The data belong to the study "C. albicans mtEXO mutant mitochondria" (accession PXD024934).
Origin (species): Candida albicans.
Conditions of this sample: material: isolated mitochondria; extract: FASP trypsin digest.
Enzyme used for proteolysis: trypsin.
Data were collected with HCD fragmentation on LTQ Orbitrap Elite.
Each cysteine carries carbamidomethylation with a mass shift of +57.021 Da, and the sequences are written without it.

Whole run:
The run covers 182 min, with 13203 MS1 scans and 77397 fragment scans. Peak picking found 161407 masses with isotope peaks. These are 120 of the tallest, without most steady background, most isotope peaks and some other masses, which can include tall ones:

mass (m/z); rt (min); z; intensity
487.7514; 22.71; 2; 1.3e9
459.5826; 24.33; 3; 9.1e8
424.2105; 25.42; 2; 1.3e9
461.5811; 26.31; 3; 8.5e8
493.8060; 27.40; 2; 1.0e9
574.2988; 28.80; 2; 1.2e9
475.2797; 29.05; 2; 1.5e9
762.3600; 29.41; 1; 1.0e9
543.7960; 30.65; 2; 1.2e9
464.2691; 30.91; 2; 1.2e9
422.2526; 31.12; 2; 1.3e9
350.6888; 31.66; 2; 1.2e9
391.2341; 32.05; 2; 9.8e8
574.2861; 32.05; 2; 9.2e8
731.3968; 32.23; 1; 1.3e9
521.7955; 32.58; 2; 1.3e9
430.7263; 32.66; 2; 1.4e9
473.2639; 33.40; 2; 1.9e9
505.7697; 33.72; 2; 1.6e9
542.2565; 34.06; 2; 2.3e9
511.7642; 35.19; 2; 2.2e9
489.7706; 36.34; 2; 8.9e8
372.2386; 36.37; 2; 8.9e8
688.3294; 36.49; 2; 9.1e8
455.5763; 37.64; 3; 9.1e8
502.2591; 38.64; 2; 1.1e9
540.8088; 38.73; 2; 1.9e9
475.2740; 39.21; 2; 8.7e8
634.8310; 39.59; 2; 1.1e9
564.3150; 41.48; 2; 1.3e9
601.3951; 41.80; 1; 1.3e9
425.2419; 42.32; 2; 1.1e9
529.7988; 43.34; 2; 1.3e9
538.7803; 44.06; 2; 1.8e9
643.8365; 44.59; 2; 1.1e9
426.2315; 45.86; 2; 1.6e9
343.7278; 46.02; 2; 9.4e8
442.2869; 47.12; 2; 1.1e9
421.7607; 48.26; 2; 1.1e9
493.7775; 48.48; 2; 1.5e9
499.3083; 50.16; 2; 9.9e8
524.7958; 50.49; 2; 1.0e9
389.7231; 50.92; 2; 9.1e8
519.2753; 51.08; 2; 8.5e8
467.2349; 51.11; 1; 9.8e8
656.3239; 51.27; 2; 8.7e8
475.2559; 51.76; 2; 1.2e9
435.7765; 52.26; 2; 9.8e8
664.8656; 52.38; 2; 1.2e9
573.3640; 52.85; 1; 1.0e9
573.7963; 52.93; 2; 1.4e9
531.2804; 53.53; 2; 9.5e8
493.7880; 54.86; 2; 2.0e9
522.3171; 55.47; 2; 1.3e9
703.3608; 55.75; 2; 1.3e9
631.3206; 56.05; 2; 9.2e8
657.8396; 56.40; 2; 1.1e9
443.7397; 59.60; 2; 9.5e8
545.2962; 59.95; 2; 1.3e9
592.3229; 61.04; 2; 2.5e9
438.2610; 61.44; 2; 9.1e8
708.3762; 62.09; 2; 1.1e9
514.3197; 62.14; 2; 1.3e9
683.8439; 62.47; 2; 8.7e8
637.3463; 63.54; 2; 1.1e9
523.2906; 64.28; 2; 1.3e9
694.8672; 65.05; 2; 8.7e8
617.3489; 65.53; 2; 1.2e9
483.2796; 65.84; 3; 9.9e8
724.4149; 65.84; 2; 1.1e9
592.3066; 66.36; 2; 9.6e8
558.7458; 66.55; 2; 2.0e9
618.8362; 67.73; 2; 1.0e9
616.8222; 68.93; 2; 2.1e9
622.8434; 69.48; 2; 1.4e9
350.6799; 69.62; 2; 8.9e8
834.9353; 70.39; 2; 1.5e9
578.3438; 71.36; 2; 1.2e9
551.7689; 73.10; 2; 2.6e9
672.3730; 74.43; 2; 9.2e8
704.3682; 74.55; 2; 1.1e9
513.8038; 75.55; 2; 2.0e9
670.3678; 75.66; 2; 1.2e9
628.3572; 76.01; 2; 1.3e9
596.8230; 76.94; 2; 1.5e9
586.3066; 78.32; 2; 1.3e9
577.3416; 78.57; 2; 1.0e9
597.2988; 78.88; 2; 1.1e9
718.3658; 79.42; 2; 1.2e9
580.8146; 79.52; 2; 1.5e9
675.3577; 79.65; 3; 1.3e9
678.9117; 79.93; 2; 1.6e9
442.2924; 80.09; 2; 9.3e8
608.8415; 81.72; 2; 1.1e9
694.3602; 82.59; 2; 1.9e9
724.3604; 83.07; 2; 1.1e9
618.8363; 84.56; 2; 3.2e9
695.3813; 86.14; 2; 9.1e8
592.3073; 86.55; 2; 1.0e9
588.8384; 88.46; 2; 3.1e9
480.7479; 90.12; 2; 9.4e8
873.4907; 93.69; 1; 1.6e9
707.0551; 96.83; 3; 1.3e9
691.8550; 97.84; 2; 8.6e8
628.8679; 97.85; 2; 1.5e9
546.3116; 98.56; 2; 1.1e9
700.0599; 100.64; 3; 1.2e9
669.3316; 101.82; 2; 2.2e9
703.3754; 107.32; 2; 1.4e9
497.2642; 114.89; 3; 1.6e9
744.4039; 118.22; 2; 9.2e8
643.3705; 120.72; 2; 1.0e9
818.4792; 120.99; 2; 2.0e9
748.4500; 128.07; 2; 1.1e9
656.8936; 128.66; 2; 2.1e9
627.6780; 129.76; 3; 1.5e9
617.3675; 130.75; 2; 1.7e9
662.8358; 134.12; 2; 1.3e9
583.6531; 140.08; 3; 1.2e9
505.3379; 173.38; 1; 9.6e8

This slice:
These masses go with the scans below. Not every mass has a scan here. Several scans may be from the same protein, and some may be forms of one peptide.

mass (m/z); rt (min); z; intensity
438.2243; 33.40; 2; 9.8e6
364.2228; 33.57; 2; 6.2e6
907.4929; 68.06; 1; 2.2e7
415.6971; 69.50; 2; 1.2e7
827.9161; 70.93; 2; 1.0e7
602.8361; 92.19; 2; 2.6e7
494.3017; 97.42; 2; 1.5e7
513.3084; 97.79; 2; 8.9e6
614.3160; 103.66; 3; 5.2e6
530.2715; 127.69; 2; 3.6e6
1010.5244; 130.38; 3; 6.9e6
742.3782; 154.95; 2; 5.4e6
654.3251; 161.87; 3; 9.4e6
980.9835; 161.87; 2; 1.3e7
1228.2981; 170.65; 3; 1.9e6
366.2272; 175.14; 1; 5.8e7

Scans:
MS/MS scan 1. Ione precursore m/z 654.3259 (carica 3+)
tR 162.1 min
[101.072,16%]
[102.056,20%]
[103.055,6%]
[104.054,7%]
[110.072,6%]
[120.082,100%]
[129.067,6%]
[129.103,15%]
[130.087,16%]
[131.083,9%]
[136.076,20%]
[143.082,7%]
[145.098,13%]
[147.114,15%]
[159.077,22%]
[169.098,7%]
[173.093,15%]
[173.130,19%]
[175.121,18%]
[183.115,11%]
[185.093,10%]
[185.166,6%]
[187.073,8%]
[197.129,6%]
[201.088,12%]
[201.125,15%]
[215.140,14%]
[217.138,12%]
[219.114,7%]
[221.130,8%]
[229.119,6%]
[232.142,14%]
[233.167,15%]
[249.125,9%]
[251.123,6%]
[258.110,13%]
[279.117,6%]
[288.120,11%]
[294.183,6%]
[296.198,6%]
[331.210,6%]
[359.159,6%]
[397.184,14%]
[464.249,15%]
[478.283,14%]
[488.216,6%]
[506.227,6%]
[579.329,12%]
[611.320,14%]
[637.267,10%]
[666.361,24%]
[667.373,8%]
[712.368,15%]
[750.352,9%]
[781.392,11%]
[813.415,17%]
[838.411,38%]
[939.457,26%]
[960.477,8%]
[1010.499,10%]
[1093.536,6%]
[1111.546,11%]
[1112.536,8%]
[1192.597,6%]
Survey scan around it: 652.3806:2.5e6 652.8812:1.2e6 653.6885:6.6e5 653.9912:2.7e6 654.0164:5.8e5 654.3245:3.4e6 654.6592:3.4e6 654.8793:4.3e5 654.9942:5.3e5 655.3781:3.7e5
Fragment ions: immonium Q at 101.072, immonium E at 102.056, immonium F at 120.082, y1 at 175.121, b2-H2O at 185.093, y4 at 464.249, y5 at 611.320, y6 at 712.368, y7 at 813.415, y8 at 960.477
Best match: TTVEQIEEAFTTFTSTR (confidence 0.90)
Probably mixed in: TGEAFMIVTATGDSTFVGR/3 at m/z 653.99, with b2 at 159.077, y2 at 232.142, b3 at 288.120, y3 at 331.210, b4 at 359.159, y4 at 478.283, b5 at 506.227, y5 at 579.329, b6 at 637.267, y6 at 666.361, b7 at 750.352, y7 at 781.392, y8 at 838.411, y9 at 939.457, y10 at 1010.499, y11 at 1111.546

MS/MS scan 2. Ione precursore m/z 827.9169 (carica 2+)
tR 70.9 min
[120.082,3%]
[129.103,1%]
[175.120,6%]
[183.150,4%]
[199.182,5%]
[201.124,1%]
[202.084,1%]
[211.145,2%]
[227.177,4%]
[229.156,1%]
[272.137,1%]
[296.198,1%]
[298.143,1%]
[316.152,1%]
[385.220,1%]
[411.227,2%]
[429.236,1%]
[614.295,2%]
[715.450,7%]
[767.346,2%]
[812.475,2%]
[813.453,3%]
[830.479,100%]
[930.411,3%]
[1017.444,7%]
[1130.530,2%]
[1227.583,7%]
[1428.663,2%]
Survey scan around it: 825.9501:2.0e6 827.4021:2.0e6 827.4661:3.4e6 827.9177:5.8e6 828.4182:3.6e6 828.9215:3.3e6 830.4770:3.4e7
Fragment ions: y1 at 175.120, a2 at 199.182, b2 at 227.177, b3-H2O at 296.198, b4-NH3 at 411.227, y10++ at 614.295, y6 at 767.346, y7 at 930.411, y8 at 1017.444, y9 at 1130.530, y10 at 1227.583, y12 at 1428.663
Best match: ILSNPISYNNYNSR (confidence 0.99)

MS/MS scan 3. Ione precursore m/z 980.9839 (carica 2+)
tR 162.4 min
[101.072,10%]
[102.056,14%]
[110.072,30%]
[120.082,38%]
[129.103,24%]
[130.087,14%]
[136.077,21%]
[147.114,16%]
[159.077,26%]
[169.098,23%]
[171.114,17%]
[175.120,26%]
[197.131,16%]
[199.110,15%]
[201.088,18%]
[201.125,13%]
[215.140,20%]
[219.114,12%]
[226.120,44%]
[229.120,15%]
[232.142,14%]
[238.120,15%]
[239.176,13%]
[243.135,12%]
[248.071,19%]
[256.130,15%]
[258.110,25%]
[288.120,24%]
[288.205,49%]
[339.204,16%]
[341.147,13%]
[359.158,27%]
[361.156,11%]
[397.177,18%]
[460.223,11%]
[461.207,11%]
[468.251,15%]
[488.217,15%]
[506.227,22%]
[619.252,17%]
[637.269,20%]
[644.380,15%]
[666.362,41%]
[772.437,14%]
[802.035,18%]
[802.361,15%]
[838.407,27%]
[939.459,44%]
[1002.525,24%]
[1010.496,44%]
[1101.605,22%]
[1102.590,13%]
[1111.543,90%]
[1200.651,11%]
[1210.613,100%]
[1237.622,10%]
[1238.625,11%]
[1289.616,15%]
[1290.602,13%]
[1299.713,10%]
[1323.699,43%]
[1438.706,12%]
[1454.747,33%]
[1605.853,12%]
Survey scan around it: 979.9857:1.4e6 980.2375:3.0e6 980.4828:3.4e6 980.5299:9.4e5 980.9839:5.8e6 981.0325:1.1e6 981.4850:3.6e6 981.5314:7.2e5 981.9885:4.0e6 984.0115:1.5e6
Fragment ions: immonium E at 102.056, immonium F at 120.082, b2 at 159.077, y1 at 175.120, internal EA at 201.088, internal VT at 201.125, internal AF at 219.114, y2 at 232.142, internal GEA at 258.110, b3 at 288.120, b4-H2O at 341.147, b4 at 359.158, b5-H2O at 488.217, b5 at 506.227, b6-H2O at 619.252, b6 at 637.269, y6 at 666.362, y8 at 838.407, y9 at 939.459, y10 at 1010.496, y11 at 1111.543, y12 at 1210.613, y13 at 1323.699, y14 at 1454.747
Best match: TGEAFMIVTATGDSTFVGR as its M+1 isotope (confidence 0.90)

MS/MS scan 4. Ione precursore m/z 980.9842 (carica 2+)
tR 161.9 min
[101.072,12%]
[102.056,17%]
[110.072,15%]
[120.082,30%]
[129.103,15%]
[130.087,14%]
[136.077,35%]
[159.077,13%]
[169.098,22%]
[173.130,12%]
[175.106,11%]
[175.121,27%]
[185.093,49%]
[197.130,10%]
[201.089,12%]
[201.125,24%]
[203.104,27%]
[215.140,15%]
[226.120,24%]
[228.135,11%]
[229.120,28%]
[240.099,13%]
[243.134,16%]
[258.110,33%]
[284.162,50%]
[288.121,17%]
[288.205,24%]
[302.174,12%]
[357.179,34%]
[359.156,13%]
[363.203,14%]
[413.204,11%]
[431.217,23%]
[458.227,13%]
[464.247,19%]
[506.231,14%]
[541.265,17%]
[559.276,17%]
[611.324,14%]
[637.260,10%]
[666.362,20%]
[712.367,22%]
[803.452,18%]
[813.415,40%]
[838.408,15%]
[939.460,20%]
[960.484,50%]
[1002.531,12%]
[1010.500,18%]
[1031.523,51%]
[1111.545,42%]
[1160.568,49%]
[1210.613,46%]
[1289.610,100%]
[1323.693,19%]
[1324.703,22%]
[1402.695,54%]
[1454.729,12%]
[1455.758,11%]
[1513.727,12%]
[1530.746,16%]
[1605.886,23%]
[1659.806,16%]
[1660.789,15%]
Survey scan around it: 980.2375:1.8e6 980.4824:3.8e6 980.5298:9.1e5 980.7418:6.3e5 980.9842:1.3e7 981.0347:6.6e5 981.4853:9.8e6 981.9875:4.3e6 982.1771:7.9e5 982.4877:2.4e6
The same neutral mass as scan 1, in a different charge state and at about the same time. Shared peaks include scan 1's y1, y4, y5, y6, y7 and y8.
Fragment ions: immonium Q at 101.072, immonium E at 102.056, immonium F at 120.082, internal TV-CO at 173.130, y1 at 175.121, b2-H2O at 185.093, internal EA at 201.089, internal TV at 201.125, b2 at 203.104, internal IE-CO at 215.140, internal VE at 229.120, internal EQ-H2O at 240.099, internal IE at 243.134, internal EQ at 258.110, b3-H2O at 284.162, b3 at 302.174, internal VEQ at 357.179, y3 at 363.203, b4-H2O at 413.204, b4 at 431.217, internal TVEQ at 458.227, y4 at 464.247, b5-H2O at 541.265, b5 at 559.276, y5 at 611.324, y6 at 712.367, y7 at 813.415, y8 at 960.484, y9 at 1031.523, y10 at 1160.568, y11 at 1289.610, y12 at 1402.695, y13-NH3 at 1513.727, y13 at 1530.746, y14 at 1659.806
Best match: TTVEQIEEAFTTFTSTR (confidence 0.99)

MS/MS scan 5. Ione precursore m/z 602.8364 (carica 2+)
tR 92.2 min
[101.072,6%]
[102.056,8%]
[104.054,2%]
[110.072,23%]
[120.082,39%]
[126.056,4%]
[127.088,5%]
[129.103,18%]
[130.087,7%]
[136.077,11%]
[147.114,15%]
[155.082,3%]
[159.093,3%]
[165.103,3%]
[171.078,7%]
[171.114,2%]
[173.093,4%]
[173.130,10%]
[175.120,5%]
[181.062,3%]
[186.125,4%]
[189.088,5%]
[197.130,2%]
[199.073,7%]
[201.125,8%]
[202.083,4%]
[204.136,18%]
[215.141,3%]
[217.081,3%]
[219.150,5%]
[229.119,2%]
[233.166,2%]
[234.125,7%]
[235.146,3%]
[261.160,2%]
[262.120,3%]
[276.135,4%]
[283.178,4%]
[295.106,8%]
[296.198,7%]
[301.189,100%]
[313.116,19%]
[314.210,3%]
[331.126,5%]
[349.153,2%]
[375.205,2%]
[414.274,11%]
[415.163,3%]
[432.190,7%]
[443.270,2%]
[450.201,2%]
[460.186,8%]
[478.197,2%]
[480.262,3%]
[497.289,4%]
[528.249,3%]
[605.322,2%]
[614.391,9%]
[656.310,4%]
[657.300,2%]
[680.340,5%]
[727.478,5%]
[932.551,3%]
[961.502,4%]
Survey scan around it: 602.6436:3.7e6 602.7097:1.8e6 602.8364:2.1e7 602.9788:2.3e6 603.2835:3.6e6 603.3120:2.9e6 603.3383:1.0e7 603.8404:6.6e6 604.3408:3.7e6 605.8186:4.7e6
Fragment ions: a1 at 102.056, immonium F at 120.082, internal PG-CO at 127.088, y1-H2O at 129.103, y1-NH3 at 130.087, y1 at 147.114, internal PG at 155.082, internal TV-CO at 173.130, y2-H2O at 186.125, a2 at 189.088, internal LT-H2O at 197.130, b2-H2O at 199.073, internal TV at 201.125, internal SN at 202.083, y2 at 204.136, internal LT at 215.141, b2 at 217.081, internal FL-CO at 233.166, internal NF-CO at 234.125, internal FL at 261.160, internal NF at 262.120, y3-H2O at 283.178, internal LTV-H2O at 296.198, y3 at 301.189, b3-H2O at 313.116, internal LTV at 314.210, b3 at 331.126, internal SNF at 349.153, internal NFL at 375.205, y4 at 414.274, a4 at 450.201, b4-H2O at 460.186, b4 at 478.197, y6 at 614.391, y7 at 727.478
Best match: ESNFLTVIPGK (confidence 0.99)

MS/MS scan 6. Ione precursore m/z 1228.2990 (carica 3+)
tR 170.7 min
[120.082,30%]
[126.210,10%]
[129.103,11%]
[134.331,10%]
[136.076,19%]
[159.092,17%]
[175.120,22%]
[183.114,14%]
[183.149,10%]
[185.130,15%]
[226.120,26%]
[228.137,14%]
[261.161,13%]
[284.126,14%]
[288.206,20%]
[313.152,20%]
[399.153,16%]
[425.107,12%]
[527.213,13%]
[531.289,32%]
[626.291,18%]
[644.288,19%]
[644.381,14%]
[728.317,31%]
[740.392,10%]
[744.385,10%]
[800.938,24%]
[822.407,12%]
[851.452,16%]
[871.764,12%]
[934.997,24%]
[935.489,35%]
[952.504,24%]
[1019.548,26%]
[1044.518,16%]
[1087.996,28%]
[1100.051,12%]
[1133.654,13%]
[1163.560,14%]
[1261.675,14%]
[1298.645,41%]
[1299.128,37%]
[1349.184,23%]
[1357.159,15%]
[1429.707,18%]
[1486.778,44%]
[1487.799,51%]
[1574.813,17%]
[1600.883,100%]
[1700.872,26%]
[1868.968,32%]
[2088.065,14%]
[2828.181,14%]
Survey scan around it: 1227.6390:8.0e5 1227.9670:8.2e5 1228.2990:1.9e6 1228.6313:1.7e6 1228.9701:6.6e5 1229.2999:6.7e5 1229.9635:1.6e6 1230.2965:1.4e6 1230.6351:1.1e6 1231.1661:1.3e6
Fragment ions: immonium F at 120.082, y1 at 175.120, b2 at 185.130, y2 at 288.206, internal TPN at 313.152, y4 at 531.289, y5 at 644.381, y12++ at 744.385, y14-H2O++ at 822.407, y8 at 1019.548, y18++ at 1044.518, y10 at 1261.675, y25-H2O++ at 1357.159, y12 at 1487.799, y13 at 1574.813, y18 at 2088.065
Best match: ALLSQNGPGIPSTLSGTPNTNSSPQ(+0.98)ELDFLINELR as its M+1 isotope (confidence 0.50); ALLSQN(+0.98)GPGIPSTLSGTPNTNSSPQELDFLINELR as its M+1 isotope (confidence 0.35)

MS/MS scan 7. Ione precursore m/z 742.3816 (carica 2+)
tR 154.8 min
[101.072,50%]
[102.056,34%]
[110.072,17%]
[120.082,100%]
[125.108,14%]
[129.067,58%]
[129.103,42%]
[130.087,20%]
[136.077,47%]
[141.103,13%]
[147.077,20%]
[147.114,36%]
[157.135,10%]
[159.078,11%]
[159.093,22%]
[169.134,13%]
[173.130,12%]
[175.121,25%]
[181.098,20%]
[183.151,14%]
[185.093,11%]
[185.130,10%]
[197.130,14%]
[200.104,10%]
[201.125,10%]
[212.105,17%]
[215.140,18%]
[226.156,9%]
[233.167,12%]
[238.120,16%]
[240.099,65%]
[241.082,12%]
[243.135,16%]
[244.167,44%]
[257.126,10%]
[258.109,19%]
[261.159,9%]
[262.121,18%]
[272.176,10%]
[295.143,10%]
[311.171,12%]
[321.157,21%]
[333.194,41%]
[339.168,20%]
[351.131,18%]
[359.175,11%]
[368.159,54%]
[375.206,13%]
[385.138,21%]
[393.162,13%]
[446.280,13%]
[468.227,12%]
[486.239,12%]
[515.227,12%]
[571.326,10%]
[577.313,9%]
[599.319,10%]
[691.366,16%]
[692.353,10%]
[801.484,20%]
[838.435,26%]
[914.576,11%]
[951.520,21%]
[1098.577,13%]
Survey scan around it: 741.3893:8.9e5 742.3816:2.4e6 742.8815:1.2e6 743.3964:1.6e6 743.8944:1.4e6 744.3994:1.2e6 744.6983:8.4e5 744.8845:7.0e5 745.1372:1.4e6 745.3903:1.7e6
Fragment ions: immonium Q at 101.072, a1 at 102.056, immonium F at 120.082, y1-H2O at 129.103, y1-NH3 at 130.087, y1 at 147.114, immonium W at 159.093, b2-H2O at 240.099, b2-NH3 at 241.082, b2 at 258.109, y2 at 333.194, internal NML at 359.175, b3-H2O at 368.159, internal LFN at 375.206, internal FNM at 393.162, y3 at 446.280, b4-H2O at 515.227, y4 at 577.313, y5 at 691.366, y6 at 838.435, y7 at 951.520, y8 at 1098.577
Best match: EQQFLFNMLWK (confidence 0.90)

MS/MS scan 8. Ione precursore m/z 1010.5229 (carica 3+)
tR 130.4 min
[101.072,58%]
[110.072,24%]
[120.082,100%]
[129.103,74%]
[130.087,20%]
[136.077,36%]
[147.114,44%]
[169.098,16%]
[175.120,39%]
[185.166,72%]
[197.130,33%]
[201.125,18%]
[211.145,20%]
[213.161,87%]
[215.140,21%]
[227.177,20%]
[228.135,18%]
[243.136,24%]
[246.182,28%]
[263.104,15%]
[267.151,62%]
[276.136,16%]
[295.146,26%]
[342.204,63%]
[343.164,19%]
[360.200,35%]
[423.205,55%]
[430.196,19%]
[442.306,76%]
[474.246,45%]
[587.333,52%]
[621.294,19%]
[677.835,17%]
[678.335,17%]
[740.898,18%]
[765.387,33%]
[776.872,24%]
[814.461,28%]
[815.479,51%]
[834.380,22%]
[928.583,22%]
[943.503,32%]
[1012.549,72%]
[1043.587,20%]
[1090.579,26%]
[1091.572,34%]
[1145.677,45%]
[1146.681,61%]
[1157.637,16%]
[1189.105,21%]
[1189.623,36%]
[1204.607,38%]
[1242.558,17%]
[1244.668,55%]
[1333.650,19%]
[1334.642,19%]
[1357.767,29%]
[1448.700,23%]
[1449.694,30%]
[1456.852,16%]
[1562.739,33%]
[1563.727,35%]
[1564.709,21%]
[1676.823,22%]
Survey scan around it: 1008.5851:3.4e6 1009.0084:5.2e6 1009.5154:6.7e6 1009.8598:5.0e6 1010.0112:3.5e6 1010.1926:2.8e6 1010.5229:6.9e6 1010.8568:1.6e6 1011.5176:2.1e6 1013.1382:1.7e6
Fragment ions: immonium Q at 101.072, immonium H at 110.072, immonium F at 120.082, y1-H2O at 129.103, y1-NH3 at 130.087, y1 at 147.114, y2 at 246.182, a2 at 267.151, b2 at 295.146, internal NDI at 343.164, b3 at 423.205, internal ISND at 430.196, y4 at 442.306, b11++ at 678.335, y7 at 815.479, y8 at 928.583, y9 at 1043.587, y10 at 1157.637, y21++ at 1189.623, b10 at 1242.558, y11 at 1244.668, b23-NH3++ at 1333.650, y12 at 1357.767, y13 at 1456.852
Best match: FFQLNPHN(+0.98)ENIESVISNDIMNKPVVK as its M+2 isotope (confidence 0.25); FFQLNPHNEN(+0.98)IESVISNDIMNKPVVK as its M+2 isotope (confidence 0.25); FFQLNPHNENIESVISNDIMNKPVVK as its M+3 isotope (confidence 0.20); FFQLN(+0.98)PHNENIESVISNDIMNKPVVK as its M+2 isotope (confidence 0.15)

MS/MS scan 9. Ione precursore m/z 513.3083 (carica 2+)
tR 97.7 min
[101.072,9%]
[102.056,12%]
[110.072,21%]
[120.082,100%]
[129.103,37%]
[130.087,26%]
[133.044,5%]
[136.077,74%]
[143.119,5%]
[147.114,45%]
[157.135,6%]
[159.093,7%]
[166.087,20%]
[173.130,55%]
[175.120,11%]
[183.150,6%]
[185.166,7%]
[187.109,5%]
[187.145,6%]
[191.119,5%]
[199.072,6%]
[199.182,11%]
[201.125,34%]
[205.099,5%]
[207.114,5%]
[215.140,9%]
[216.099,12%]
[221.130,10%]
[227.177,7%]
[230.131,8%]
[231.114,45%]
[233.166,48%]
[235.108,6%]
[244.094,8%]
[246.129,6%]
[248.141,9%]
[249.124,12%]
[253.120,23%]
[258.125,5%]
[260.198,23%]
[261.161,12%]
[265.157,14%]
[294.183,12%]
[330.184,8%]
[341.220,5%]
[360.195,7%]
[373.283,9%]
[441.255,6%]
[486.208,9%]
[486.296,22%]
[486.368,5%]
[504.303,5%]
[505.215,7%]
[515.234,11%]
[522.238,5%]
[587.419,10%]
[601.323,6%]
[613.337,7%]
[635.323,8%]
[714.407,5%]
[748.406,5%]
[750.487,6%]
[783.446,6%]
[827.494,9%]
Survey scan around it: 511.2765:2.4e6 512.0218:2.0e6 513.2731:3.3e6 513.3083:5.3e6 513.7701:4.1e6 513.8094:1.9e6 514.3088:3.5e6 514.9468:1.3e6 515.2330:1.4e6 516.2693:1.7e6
Fragment ions: a1 at 101.072, immonium F at 120.082, y1-H2O at 129.103, y1-NH3 at 130.087, immonium Y at 136.077, y1 at 147.114, a2 at 248.141, b2-H2O at 258.125, y2 at 260.198, y3 at 373.283, y4 at 486.368, prec-H2O++ at 504.303, b4-H2O at 522.238, y5 at 587.419, b5-H2O at 635.323, b6-H2O at 748.406, y6 at 750.487
Best match: QFYTIILK (confidence 0.99)
Probably mixed in: SILLDPLEK/2 at m/z 514.31, with b2 at 201.125, y4 at 486.296, y5 at 601.323, y6 at 714.407, y7 at 827.494

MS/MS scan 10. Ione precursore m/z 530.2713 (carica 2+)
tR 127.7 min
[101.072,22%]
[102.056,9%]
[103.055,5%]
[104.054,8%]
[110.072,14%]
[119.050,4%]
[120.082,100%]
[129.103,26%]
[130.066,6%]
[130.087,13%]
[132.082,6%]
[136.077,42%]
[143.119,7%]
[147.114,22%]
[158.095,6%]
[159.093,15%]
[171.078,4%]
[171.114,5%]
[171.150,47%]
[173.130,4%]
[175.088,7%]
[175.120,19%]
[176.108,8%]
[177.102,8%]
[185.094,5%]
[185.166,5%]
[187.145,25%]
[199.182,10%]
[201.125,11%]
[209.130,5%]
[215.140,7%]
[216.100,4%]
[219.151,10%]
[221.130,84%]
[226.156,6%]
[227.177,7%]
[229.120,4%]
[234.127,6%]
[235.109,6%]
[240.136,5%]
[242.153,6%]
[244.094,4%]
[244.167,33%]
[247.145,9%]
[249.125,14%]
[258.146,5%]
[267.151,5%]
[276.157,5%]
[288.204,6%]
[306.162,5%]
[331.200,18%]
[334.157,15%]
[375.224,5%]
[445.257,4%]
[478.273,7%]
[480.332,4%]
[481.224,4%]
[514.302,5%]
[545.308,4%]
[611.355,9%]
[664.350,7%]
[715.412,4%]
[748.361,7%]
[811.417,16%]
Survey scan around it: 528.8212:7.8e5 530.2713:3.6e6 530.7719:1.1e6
Fragment ions: immonium F at 120.082, y1-H2O at 129.103, y1-NH3 at 130.087, y1 at 147.114, immonium W at 159.093, internal SP at 185.094, a2 at 221.130, y2-H2O at 226.156, internal FS at 235.109, y2 at 244.167, b2 at 249.125, internal FW-CO at 306.162, y3 at 331.200, internal FW at 334.157, y4 at 478.273, internal FFW at 481.224, y5 at 664.350, y6 at 811.417
Best match: TFFWFSPK (confidence 0.99)

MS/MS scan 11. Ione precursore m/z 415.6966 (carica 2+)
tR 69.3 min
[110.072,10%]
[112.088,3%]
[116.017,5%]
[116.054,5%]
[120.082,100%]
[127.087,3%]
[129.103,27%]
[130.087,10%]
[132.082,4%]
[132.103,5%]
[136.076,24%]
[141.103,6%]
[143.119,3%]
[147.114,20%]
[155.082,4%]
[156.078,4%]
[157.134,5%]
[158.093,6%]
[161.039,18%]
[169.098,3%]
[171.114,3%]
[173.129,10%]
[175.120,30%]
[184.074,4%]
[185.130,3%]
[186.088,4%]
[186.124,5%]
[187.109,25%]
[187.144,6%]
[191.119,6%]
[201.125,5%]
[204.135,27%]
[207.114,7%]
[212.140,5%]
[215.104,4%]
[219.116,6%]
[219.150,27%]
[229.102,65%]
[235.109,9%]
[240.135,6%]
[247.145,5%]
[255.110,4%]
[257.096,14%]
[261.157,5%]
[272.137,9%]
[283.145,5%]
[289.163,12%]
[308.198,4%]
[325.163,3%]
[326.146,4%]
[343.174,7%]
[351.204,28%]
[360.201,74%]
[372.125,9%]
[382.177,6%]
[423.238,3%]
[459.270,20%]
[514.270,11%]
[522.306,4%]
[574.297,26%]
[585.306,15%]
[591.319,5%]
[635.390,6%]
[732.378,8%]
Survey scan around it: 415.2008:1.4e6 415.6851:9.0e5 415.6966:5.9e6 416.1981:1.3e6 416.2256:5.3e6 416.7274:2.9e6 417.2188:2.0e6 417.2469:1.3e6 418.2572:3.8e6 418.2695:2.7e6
Fragment ions: no assignments
Best match: unidentified

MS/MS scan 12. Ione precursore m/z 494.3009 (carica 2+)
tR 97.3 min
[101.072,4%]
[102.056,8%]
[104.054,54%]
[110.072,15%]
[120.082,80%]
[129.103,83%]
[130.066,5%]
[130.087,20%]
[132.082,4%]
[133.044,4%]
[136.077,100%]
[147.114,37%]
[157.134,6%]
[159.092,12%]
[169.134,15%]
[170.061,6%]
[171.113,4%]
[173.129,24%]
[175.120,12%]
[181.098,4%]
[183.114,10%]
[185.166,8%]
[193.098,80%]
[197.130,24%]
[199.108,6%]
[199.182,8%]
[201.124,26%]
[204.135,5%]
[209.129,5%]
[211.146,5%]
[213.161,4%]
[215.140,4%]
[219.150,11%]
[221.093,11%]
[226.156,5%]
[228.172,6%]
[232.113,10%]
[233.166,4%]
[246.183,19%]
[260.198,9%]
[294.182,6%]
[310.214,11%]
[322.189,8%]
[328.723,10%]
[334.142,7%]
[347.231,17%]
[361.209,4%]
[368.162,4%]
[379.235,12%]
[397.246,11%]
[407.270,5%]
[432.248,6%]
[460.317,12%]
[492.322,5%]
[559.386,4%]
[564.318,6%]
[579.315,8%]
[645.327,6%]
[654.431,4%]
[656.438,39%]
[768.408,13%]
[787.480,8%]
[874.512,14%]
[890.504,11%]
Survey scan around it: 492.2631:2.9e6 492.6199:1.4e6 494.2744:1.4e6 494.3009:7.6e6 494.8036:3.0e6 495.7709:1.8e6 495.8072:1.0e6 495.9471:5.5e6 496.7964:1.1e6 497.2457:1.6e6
Fragment ions: immonium M at 104.054, y1-H2O at 129.103, y1-NH3 at 130.087, y1 at 147.114, a2 at 173.129, b2-H2O at 183.114, b2 at 201.124, y2 at 260.198, internal PVI at 310.214, y6++ at 328.723, y3 at 347.231, internal PVIS at 397.246, y4 at 460.317, y5 at 559.386, y6 at 656.438, y7 at 787.480, y8 at 874.512
Best match: ISMPVISIK (confidence 0.99)

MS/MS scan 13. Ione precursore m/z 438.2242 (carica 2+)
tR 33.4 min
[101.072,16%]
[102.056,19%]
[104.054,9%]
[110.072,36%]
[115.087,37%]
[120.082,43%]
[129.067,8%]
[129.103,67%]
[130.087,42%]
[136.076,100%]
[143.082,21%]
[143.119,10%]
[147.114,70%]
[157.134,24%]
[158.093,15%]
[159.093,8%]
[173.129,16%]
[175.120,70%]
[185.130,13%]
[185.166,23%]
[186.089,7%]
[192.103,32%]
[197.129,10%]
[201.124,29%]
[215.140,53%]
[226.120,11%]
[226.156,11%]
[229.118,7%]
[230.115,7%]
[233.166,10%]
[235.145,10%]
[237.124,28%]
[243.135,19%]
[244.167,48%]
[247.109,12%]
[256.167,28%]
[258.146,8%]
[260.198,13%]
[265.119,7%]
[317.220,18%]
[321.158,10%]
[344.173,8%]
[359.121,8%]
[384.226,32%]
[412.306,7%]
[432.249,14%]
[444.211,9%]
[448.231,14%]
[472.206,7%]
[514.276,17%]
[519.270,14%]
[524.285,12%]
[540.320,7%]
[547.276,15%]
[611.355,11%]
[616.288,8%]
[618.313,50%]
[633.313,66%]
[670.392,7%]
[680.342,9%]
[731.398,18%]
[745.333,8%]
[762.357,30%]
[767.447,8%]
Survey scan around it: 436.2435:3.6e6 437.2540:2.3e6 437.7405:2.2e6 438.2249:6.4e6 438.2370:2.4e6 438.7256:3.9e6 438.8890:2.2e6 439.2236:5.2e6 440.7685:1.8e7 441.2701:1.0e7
Fragment ions: immonium E at 102.056, y1-NH3 at 158.093, immonium W at 159.093, y1 at 175.120, a2 at 215.140, b2 at 243.135, y2-NH3 at 344.173, y3 at 448.231, y4 at 519.270, y5-NH3 at 616.288, y5 at 633.313, y6-NH3 at 745.333, y6 at 762.357
Best match: LENASWR (confidence 0.99)
Probably mixed in: AAIADDGLK/2 at m/z 437.24, with b2 at 143.082, y1 at 147.114, b3 at 256.167, y2 at 260.198, y3 at 317.220, y4 at 432.249, y5 at 547.276, y6 at 618.313, y7 at 731.398

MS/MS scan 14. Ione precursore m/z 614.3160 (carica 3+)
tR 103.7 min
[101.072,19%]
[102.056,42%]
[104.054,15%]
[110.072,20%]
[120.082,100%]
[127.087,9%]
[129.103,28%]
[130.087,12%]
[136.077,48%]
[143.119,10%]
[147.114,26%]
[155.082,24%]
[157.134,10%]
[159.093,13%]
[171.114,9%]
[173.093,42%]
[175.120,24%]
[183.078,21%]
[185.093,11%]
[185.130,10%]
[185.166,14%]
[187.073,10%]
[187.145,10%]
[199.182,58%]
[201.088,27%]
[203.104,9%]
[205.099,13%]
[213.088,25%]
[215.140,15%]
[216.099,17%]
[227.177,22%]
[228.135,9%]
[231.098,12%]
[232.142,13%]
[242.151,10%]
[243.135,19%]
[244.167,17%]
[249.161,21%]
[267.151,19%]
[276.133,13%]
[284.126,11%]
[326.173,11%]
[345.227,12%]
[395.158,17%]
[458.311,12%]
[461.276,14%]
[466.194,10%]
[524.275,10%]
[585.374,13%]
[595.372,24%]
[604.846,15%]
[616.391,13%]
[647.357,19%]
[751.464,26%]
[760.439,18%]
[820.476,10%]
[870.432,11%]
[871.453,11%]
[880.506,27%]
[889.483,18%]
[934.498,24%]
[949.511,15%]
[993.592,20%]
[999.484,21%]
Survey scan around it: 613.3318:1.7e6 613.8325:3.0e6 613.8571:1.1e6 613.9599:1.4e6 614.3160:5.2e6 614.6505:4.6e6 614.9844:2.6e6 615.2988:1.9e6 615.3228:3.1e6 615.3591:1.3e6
Fragment ions: immonium Q at 101.072, a1 at 102.056, immonium M at 104.054, immonium H at 110.072, a2 at 173.093, y1 at 175.120, b2-H2O at 183.078, b2 at 201.088, y2 at 232.142, y3 at 345.227, y4 at 458.311, y5 at 595.372, y11++ at 604.846, y7 at 751.464, y8 at 880.506, y9 at 993.592
Best match: EAETAMSQLEGVHLLGR (confidence 0.99)

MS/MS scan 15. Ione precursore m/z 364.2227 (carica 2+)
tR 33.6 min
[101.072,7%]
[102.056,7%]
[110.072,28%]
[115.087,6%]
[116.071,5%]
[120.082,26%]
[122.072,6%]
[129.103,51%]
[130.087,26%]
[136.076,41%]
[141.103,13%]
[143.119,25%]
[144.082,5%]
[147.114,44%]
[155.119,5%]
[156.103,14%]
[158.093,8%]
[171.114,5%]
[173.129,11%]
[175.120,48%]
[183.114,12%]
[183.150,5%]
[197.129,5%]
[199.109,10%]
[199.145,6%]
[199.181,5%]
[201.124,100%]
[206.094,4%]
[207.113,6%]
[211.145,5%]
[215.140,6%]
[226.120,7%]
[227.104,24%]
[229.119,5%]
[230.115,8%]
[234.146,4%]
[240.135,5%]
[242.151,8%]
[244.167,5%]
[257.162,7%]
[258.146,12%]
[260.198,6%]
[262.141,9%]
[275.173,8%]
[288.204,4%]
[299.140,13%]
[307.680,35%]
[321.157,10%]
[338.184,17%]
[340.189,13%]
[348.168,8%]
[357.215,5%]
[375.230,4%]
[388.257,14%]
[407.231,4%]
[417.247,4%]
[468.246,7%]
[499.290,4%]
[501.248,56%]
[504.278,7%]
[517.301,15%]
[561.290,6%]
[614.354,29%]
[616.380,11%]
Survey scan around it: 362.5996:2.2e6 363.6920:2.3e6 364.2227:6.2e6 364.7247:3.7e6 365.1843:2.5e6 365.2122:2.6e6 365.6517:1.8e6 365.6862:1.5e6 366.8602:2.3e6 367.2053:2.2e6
Fragment ions: no assignments
Best match: no reliable match

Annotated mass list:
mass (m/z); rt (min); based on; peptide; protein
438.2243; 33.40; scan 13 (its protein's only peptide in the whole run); LENASWR; REG1 (rests on one peptide)
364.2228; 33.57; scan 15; unlabelled; -
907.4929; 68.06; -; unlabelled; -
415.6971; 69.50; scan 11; unlabelled; -
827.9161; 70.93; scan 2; ILSNPISYNNYNSR; Pex8p (A0A8H6C425)
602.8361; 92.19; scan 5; ESNFLTVIPGK; VMA7
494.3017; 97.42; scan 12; ISMPVISIK; Pex8p (A0A8H6C425)
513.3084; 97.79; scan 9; QFYTIILK; Pex8p (A0A8H6C425)
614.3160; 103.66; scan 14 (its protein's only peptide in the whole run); EAETAMSQLEGVHLLGR; MRD1 (rests on one peptide)
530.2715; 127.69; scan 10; TFFWFSPK; Pex8p (A0A8H6C425)
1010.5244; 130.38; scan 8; FFQLNPHN(+0.98)ENIESVISNDIMNKPVVK as its M+2 isotope (uncertain); Pex8p (A0A8H6C425)
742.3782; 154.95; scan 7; EQQFLFNMLWK; Pex8p (A0A8H6C425)
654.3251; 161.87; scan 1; TTVEQIEEAFTTFTSTR; VMA7
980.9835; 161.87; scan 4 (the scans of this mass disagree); TTVEQIEEAFTTFTSTR; VMA7
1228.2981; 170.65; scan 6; ALLSQNGPGIPSTLSGTPNTNSSPQ(+0.98)ELDFLINELR as its M+1 isotope (uncertain); Pex8p (A0A8H6C425)
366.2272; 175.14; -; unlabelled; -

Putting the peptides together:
- Scans 1, 4 and 5: 2 peptides of V-type proton ATPase subunit F (VMA7, A0A1D8PH17). These scans cover residues 34-61 of its 118 residues.
- Scans 2, 6, 7, 8, 9, 10 and 12: 7 peptides of Pex8p (FOB64_000367, A0A8H6C425). These scans cover residues 14-48, 123-139, 272-297, 401-408, 608-621 and 760-770 of its 805 residues.